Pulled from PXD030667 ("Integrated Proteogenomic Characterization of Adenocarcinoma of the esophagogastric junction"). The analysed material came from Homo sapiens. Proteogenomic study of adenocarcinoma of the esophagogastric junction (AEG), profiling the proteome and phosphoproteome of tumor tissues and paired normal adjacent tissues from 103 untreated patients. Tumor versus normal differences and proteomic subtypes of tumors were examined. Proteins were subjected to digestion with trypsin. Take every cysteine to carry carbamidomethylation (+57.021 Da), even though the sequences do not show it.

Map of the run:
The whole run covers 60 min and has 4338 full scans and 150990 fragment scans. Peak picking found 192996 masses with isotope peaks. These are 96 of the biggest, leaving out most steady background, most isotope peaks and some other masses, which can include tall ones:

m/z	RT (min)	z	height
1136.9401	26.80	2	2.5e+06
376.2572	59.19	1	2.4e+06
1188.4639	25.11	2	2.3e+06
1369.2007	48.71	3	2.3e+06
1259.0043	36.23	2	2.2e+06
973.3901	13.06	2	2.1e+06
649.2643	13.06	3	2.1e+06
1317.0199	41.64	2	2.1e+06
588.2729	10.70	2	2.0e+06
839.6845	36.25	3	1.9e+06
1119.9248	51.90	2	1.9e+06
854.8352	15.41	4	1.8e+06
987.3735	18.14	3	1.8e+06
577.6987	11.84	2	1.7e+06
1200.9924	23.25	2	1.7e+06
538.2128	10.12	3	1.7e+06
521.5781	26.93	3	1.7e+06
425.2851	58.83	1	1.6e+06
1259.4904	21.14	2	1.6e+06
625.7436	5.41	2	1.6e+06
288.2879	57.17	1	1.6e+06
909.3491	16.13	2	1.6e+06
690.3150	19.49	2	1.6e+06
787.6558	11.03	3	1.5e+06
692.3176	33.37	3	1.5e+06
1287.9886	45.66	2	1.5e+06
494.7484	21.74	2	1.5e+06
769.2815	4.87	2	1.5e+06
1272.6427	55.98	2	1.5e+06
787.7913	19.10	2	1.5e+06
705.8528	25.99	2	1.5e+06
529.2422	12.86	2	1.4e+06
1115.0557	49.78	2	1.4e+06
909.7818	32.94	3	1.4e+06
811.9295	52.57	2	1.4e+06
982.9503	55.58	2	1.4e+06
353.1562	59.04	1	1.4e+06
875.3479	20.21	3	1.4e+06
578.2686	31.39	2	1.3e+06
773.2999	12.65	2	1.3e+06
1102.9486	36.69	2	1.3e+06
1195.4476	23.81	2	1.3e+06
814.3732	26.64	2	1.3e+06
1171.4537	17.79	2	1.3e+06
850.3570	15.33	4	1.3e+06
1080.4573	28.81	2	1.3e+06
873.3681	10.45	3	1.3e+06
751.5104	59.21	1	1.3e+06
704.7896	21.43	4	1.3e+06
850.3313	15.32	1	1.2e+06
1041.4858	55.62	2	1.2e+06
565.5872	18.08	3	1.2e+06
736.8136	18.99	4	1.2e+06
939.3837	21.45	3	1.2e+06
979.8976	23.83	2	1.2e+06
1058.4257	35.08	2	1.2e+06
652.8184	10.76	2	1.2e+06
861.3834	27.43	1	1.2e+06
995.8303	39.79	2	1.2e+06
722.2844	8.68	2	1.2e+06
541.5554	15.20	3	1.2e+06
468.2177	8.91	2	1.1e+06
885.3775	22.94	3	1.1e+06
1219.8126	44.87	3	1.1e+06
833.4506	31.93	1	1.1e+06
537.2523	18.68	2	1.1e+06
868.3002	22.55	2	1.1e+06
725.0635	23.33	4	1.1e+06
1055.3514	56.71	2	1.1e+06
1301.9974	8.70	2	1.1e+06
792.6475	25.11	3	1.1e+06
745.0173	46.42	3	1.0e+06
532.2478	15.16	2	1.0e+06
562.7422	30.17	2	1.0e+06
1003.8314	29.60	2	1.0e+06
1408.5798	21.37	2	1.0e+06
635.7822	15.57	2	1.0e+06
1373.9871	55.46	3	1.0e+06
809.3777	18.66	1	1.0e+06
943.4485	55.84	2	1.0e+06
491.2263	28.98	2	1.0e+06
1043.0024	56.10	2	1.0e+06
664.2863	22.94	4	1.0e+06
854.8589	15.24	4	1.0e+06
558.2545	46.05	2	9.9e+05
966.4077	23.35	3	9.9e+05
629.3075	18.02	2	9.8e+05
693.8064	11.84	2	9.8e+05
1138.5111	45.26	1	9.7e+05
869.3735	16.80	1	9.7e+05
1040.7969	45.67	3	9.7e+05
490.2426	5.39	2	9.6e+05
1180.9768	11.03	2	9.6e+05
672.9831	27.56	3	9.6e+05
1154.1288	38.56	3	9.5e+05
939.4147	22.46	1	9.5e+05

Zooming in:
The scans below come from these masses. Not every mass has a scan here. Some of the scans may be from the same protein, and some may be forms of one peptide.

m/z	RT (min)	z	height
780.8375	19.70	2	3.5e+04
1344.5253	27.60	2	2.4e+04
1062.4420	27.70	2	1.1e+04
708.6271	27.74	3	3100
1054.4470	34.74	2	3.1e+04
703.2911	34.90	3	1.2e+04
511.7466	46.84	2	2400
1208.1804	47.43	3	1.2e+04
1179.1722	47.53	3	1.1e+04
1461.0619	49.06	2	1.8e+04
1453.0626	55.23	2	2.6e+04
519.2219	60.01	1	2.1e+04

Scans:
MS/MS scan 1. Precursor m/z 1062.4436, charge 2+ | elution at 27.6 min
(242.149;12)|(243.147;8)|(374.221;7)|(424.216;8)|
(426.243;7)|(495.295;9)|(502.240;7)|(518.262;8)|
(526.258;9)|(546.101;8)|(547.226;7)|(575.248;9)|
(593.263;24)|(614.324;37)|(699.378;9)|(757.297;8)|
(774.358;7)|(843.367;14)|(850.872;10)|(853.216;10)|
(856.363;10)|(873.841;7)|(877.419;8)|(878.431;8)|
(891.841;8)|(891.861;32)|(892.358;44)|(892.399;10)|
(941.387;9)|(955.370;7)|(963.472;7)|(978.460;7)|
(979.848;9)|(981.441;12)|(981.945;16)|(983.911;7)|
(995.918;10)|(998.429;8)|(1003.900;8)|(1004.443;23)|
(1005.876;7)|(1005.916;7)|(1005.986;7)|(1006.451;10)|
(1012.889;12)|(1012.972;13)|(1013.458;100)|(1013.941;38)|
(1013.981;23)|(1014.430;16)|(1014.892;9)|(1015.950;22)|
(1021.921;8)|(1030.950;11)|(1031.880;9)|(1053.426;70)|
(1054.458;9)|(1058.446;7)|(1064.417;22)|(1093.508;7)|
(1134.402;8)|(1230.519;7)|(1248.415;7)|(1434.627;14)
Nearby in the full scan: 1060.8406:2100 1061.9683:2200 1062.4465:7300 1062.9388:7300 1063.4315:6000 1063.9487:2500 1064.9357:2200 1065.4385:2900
Peptide matches:
#1 EHSGLS[+79.9663]PQDDTNSGM[+15.9949]SIPR, 0.30
#2 EHS[+79.9663]GLSPQDDTNSGM[+15.9949]SIPR, 0.25
#3 something unlisted, 0.45
Too few site-determining ions to place the modification firmly.
Ions assigned for the first candidate:
1013.458: parent-H3PO4^2+
1053.426: parent-H2O^2+
593.263: b6-H3PO4
575.248: b11-H3PO4^2+
699.378: y7-CH4SO
877.419: y8
978.460: y9
1093.508: y10

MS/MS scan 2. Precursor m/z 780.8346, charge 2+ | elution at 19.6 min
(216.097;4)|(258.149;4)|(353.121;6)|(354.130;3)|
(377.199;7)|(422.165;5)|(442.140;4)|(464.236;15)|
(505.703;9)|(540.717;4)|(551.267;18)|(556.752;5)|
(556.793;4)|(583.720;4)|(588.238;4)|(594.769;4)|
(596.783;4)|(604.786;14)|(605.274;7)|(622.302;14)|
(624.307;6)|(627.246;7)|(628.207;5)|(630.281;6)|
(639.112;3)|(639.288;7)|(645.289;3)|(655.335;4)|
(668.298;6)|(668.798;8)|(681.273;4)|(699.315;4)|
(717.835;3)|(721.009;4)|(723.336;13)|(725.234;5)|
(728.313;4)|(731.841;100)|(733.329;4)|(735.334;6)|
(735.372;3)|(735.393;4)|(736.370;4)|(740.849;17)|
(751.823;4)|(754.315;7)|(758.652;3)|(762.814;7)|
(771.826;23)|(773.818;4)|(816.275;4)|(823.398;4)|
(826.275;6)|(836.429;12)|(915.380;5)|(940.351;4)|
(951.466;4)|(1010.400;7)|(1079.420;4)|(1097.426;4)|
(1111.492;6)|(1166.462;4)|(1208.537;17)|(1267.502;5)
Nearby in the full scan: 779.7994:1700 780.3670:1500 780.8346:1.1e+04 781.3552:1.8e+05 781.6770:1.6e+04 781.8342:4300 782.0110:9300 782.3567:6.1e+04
Peptide matches:
#1 KGS[+79.9663]PCDTLASSTEK, 0.99
Ions assigned:
731.841: parent-H3PO4^2+
771.826: parent-H2O^2+
551.267: y5
1208.537: y11
464.236: y4
604.786: y11^2+
622.302: y6
836.429: y8
505.703: b9^2+
1010.400: b9
639.288: y12-H3PO4^2+
605.274: y6-NH3
377.199: y3
627.246: b6-H3PO4
353.121: b3
1111.492: y10
826.275: b7
725.234: b6
1267.502: b12-H2O
540.717: b10-NH3^2+
951.466: y9
1097.426: b10
1166.462: b11-H2O
583.720: b11-H2O^2+
1079.420: b10-H2O
258.149: y2-H2O
728.313: b7-H3PO4
735.393: y7

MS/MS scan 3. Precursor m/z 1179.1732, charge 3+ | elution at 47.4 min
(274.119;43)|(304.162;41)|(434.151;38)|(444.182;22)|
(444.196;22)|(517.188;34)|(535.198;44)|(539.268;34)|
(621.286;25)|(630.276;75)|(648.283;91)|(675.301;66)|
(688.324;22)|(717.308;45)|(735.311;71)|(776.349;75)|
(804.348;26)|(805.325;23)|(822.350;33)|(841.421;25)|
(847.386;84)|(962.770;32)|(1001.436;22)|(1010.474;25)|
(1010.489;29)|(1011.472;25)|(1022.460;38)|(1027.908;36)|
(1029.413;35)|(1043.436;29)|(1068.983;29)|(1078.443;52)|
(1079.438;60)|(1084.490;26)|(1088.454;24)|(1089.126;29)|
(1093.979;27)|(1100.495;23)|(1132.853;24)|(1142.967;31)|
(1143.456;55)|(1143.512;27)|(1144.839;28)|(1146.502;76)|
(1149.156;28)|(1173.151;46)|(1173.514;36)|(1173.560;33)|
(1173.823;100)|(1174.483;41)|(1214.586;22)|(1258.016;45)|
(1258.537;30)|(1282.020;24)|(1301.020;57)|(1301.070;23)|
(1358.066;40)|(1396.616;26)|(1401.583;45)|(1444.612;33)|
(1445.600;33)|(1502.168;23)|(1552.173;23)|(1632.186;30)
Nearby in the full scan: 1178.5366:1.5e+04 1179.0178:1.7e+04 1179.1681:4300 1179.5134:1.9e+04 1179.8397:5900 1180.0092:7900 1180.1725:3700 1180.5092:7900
Peptide matches:
#1 LCCTLSSLSSAAETGRDPLDS[+79.9663]EEEATGAQDER, 0.95
Ions assigned:
648.283: b5
847.386: y8
1146.502: parent-H3PO4^3+
630.276: b5-H2O
776.349: y7
735.311: b6
675.301: y6
1301.020: y24^2+
1078.443: y19^2+
1173.151: parent-H2O^3+
717.308: b6-H2O
535.198: b4
274.119: b2
304.162: y2
434.151: b3
1022.460: b9
1027.908: y18^2+
517.188: b4-H2O
822.350: b7
1444.612: y27^2+
1142.967: y20^2+
1632.186: b31-H3PO4^2+
1093.979: y20-H3PO4^2+
804.348: b7-H2O
1010.474: b19^2+
1088.454: y10-NH3

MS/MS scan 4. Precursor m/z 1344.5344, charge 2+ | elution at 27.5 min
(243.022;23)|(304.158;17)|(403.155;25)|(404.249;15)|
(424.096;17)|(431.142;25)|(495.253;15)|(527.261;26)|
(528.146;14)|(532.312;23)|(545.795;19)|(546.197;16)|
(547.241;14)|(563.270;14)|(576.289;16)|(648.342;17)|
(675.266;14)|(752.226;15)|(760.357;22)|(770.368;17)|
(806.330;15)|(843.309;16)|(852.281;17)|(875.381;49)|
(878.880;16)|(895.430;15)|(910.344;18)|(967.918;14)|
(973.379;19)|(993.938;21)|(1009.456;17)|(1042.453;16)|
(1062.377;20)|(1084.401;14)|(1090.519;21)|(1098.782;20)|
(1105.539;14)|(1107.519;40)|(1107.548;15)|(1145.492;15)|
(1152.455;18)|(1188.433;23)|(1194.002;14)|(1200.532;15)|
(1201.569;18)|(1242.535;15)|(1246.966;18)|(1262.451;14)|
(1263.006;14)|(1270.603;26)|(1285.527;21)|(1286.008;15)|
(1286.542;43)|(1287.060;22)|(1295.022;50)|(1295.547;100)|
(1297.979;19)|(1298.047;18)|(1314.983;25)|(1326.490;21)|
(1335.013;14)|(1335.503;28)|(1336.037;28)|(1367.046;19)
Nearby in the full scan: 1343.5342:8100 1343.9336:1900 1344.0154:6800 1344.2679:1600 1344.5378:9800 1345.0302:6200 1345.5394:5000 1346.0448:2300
Peptide matches:
#1 SSAAETGRDPLDS[+79.9663]EEEATSGAQDER, 0.50
#2 SSAAETGRDPLDSEEEATS[+79.9663]GAQDER, 0.10
#3 something unlisted, 0.40
Too few site-determining ions to place the modification firmly.
Ions assigned for the first candidate:
1295.547: parent-H3PO4^2+
875.381: b9
1336.037: parent-NH3^2+
760.357: b8
993.938: y18-H3PO4^2+
304.158: y2
1200.532: b12
547.241: b6
675.266: b13-H2O^2+

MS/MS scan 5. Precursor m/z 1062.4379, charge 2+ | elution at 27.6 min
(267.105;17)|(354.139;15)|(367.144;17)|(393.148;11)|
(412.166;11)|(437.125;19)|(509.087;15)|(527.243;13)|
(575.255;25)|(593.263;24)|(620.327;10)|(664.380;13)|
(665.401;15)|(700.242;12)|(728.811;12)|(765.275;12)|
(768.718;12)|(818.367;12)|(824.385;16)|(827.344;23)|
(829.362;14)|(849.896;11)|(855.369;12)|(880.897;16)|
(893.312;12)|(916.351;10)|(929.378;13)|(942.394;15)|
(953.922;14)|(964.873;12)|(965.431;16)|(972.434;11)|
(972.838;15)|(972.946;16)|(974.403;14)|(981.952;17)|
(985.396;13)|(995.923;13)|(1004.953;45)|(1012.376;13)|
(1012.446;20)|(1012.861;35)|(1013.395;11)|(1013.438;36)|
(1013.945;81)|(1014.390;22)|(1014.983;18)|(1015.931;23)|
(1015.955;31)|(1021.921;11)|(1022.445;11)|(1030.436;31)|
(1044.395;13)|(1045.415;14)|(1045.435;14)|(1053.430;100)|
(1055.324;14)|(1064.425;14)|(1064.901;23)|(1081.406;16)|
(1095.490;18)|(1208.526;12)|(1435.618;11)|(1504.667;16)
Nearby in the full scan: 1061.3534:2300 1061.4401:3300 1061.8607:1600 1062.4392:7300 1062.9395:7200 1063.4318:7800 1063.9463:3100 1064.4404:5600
Peptide matches:
#1 EHSGLS[+79.9663]PQDDTNSGM[+15.9949]SIPR, 0.85
#2 something unlisted, 0.15
Ions assigned:
1053.430: parent-H2O^2+
1013.945: parent-H3PO4^2+ isotope
1013.438: parent-H3PO4^2+
1030.436: parent-CH4SO^2+
575.255: b11-H3PO4^2+
593.263: b6-H3PO4
267.105: b2
354.139: b3
929.378: y17^2+
1208.526: y11
818.367: b8-H3PO4
393.148: b4-H2O
916.351: b8

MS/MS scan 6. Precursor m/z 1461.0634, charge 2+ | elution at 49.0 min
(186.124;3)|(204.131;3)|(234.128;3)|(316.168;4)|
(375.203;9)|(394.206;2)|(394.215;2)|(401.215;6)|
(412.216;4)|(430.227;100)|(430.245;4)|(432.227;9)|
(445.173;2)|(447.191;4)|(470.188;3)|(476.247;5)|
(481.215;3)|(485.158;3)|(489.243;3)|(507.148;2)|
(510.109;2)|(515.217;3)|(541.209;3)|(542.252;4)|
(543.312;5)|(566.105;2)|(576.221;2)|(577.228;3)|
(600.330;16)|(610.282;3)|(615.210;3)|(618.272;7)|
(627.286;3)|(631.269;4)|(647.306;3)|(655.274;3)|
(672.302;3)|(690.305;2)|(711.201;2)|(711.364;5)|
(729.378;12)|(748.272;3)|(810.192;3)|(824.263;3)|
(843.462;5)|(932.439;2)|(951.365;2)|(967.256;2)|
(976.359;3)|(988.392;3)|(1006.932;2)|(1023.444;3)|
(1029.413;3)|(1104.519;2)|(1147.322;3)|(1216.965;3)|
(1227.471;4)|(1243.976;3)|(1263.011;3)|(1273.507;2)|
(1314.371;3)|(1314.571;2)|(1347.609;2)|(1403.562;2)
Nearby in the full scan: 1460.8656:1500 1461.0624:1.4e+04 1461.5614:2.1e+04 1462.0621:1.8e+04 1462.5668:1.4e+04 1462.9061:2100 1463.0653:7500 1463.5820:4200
Peptide matches:
#1 NFLENADDS[+79.9663]DEDEENDM[+15.9949]IEGIPEGK, 0.90
Ions assigned:
430.227: y4
600.330: y6
729.378: y7
375.203: b3
543.312: y5
711.364: y7-H2O
447.191: int M[+15.9949]IEG
412.216: y4-H2O
988.392: b9-H3PO4
234.128: a2
672.302: b6-NH3
204.131: y2
186.124: y2-H2O
1104.519: y10
1347.609: y12

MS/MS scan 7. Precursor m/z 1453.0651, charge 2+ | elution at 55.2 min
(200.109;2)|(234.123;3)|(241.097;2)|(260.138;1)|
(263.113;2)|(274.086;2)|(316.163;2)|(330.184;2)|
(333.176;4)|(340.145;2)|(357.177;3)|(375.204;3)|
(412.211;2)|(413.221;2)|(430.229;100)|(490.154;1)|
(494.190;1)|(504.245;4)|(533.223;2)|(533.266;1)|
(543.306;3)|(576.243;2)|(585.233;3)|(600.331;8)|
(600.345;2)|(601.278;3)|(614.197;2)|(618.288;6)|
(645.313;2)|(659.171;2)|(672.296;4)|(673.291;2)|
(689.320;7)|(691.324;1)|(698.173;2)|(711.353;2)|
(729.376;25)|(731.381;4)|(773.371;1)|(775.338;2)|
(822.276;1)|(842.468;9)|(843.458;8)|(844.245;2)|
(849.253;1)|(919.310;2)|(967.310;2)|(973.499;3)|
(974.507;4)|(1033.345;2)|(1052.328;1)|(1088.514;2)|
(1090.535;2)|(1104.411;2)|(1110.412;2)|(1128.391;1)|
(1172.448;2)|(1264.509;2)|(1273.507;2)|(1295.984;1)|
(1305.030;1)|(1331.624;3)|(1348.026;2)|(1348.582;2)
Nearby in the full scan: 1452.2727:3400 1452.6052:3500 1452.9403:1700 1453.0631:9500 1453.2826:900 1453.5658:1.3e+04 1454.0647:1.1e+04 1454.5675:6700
Relative to scan 6, the neutral mass is about 16.00 Da lighter. Shared peaks include scan 6's b3, y4, y5, y6 and y7. Moved by the same mass: that scan's y10 to 1088.514, y12 to 1331.624.
Peptide matches:
#1 NFLENADDS[+79.9663]DEDEENDMIEGIPEGK, 0.99
Ions assigned:
430.229: y4
729.376: y7
842.468: y8
600.331: y6
689.320: b6
618.288: b5
672.296: b6-NH3
333.176: y3
504.245: b4
974.507: y9 isotope
375.204: b3
973.499: y9
357.177: int LEN
543.306: y5
1331.624: y12
234.123: a2
1088.514: y10
1273.507: y23-H3PO4^2+
412.211: y4-H2O

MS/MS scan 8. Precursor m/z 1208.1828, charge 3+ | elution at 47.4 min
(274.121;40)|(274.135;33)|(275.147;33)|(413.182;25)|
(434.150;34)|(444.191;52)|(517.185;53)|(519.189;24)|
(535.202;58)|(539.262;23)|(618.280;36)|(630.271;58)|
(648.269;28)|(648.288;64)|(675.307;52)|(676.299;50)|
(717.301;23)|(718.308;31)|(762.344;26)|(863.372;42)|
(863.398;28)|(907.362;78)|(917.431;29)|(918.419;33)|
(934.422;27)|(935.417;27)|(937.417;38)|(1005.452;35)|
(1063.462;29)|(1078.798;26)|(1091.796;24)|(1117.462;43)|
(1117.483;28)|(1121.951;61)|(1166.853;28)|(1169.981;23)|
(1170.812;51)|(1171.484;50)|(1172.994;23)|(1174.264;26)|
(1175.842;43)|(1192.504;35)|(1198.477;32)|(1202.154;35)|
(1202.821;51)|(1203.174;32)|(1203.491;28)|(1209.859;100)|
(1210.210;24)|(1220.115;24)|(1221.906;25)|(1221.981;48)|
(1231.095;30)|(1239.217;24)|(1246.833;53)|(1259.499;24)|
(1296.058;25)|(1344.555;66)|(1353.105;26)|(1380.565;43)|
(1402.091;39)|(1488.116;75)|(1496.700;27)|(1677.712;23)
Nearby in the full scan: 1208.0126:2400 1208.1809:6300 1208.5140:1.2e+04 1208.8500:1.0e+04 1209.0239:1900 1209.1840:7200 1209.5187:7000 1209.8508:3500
Peptide matches:
#1 LCCTLSSLSSAAETGRDPLDS[+79.9663]EEEATSGAQDER, 0.85
#2 LCCTLSSLSSAAET[+79.9663]GRDPLDSEEEATSGAQDER, 0.05
Too few site-determining ions to place the modification firmly.
Ions assigned for the first candidate:
907.362: y16^2+
1488.116: y28^2+
1344.555: y25^2+
648.288: b5
1121.951: y20^2+
535.202: b4
630.271: b5-H2O
517.185: b4-H2O
675.307: y6
1221.981: y22^2+
1380.565: b25^2+
274.121: b2
618.280: y5
1202.154: parent-H2O^3+
1192.504: y11
434.150: b3
917.431: b8-H2O
1063.462: y10
863.398: y8
935.417: b8
934.422: y9
762.344: y7
1296.058: b24-H3PO4^2+
717.301: b6-H2O
1172.994: y22-H3PO4^2+

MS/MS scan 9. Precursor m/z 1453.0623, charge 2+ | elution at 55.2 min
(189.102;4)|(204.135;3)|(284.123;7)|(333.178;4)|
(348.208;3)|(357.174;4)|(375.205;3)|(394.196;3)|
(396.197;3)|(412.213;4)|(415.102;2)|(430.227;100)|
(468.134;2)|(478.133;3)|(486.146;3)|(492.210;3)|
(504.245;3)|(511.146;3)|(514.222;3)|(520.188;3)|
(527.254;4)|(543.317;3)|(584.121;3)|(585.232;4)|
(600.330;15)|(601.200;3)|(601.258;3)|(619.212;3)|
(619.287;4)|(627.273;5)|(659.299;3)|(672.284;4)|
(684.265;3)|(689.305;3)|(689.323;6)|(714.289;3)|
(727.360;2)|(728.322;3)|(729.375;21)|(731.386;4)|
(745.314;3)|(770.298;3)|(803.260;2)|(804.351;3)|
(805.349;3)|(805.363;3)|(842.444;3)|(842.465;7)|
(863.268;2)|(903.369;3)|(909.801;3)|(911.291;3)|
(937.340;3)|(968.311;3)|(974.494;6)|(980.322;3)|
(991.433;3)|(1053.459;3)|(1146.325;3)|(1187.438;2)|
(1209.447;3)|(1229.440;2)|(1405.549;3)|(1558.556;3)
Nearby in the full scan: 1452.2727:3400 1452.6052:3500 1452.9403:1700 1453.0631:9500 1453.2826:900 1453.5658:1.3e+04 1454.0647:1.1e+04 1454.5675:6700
The same precursor as scan 7 and at about the same time. Shared peaks include scan 7's b4, b6, y3, y4, y5, y6, y7 and y8.
Peptide matches:
#1 NFLENADDS[+79.9663]DEDEENDMIEGIPEGK, 0.90
Ions assigned:
430.227: y4
729.375: y7
600.330: y6
842.465: y8
284.123: int PEG
689.323: b6
333.178: y3
412.213: y4-H2O
601.258: b5-NH3
543.317: y5
204.135: y2
375.205: b3
504.245: b4
804.351: b7

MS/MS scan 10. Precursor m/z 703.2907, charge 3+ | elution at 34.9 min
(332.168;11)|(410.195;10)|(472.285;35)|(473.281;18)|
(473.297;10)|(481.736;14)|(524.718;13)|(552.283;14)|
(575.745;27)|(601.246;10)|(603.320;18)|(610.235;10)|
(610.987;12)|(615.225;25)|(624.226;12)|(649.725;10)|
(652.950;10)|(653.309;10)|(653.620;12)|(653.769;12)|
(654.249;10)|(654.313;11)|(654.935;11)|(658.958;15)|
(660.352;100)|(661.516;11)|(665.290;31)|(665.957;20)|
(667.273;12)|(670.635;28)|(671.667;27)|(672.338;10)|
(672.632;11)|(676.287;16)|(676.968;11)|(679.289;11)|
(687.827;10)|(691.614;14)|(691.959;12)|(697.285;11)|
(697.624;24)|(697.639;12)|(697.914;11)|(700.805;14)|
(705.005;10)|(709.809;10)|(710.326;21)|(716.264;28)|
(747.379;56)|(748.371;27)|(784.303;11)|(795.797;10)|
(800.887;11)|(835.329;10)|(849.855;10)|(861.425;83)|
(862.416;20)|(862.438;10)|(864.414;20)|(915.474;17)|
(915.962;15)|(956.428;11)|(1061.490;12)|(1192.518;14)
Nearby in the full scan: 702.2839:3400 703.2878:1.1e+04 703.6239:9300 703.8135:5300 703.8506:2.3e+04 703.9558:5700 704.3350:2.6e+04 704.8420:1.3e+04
Peptide matches:
#1 EHSGLS[+79.9663]PQDDTNSGMSIPR, 0.75
#2 EHS[+79.9663]GLSPQDDTNSGMSIPR, 0.15
Too few site-determining ions to place the modification firmly.
Ions assigned for the first candidate:
660.352: y6
861.425: y8
747.379: y7
472.285: y4
670.635: parent-H3PO4^3+
716.264: b13-NH3^2+
615.225: b11-H2O^2+
697.624: parent-NH3^3+
603.320: y5
700.805: y13-NH3^2+
1192.518: y11
481.736: y9^2+
524.718: b10-H3PO4^2+
624.226: b11^2+
697.285: parent-H2O^3+
784.303: y14-NH3^2+

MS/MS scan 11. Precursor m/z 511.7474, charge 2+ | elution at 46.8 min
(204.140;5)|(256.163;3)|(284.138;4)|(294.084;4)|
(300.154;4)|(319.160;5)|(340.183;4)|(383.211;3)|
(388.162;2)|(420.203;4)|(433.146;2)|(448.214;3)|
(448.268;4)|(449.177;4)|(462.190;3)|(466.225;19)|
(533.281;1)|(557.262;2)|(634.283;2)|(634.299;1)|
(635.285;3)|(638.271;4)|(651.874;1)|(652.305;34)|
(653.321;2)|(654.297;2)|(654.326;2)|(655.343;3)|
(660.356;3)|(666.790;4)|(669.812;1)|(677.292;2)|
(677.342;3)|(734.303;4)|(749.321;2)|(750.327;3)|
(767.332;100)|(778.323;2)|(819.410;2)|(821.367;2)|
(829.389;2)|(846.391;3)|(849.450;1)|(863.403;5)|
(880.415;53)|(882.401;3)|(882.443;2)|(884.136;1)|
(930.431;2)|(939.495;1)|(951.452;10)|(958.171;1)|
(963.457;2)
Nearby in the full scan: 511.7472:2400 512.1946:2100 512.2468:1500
Peptide matches:
#1 AAIDWFDGK, 0.98
Ions assigned:
767.332: y6
880.415: y7
652.305: y5
466.225: y4
951.452: y8
319.160: y3
300.154: int AID
449.177: int DWF
448.214: y4-H2O
256.163: b3
635.285: y5-NH3
749.321: y6-H2O
557.262: b5
634.299: y5-H2O

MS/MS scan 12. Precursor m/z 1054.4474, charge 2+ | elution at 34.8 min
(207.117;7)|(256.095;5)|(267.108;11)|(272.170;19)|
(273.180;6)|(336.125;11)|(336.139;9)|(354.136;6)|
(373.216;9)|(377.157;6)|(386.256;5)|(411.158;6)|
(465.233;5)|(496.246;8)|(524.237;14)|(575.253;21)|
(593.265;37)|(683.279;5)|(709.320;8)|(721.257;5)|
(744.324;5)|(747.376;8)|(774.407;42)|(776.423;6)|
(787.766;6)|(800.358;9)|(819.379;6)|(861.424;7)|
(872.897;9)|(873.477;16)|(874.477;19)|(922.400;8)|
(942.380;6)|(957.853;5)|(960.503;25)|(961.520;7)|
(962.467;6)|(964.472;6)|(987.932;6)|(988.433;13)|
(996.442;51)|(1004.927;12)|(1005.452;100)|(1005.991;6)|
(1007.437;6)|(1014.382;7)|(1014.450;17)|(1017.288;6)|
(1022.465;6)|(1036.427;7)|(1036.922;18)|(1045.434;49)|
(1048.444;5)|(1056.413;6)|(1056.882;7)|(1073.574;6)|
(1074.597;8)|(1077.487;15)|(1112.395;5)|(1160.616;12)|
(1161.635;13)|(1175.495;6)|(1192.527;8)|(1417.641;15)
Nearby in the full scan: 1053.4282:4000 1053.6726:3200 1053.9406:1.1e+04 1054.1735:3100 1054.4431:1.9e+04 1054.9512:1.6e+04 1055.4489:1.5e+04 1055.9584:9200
Relative to scan 5, this peptide measures about 15.98 Da lighter. The peaks in common include that scan's b2 and b3. Moved by the same mass: that scan's y11 to 1192.527.
Peptide matches:
#1 EHSGLS[+79.9663]PQDDTNSGMSIPR, 0.99
Ions assigned:
1005.452: parent-H3PO4^2+
1045.434: parent-H2O^2+
593.265: b6-H3PO4
575.253: b11-H3PO4^2+
272.170: y2
1417.641: y13
1077.487: y10
524.237: b5
267.108: b2
336.125: b3-H2O
800.358: y15-H3PO4^2+
496.246: a5
1192.527: y11
747.376: y7
709.320: y13^2+
861.424: y8
354.136: b3
962.467: y9
411.158: b4
1175.495: y11-NH3
1048.444: b10-H3PO4

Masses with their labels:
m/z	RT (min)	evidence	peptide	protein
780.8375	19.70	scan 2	KGS[+79.9663]PCDTLASSTEK	NCOA1
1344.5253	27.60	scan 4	SSAAETGRDPLDS[+79.9663]EEEATSGAQDER (uncertain)	CFAP410, if the peptide is right
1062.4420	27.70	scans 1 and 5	EHSGLS[+79.9663]PQDDTNSGM[+15.9949]SIPR	NCOA1
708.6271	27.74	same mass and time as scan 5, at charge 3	EHSGLS[+79.9663]PQDDTNSGM[+15.9949]SIPR	NCOA1
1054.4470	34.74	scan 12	EHSGLS[+79.9663]PQDDTNSGMSIPR	NCOA1
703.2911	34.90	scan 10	EHSGLS[+79.9663]PQDDTNSGMSIPR (site uncertain)	NCOA1
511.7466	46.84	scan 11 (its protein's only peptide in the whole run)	AAIDWFDGK	FUS (or a close relative) (rests on one peptide)
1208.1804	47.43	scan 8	LCCTLSSLSSAAETGRDPLDS[+79.9663]EEEATSGAQDER (site uncertain)	CFAP410
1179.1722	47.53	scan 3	LCCTLSSLSSAAETGRDPLDS[+79.9663]EEEATGAQDER	a variant or close relative of CFAP410
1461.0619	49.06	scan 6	NFLENADDS[+79.9663]DEDEENDM[+15.9949]IEGIPEGK	STRN3
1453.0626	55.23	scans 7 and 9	NFLENADDS[+79.9663]DEDEENDMIEGIPEGK	STRN3
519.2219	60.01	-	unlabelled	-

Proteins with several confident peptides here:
- Scans 2, 5, 10 and 12: 2 peptides of Nuclear receptor coactivator 1 (NCOA1, Q15788). These scans cover residues 20-33 and 367-385 of its 1441 residues. Scan 1 may belong here too.
- Scans 3 and 8: 2 peptides of Cilia- and flagella-associated protein 410 (CFAP410, O43822) or of its close relatives. Scan 4 may belong here too.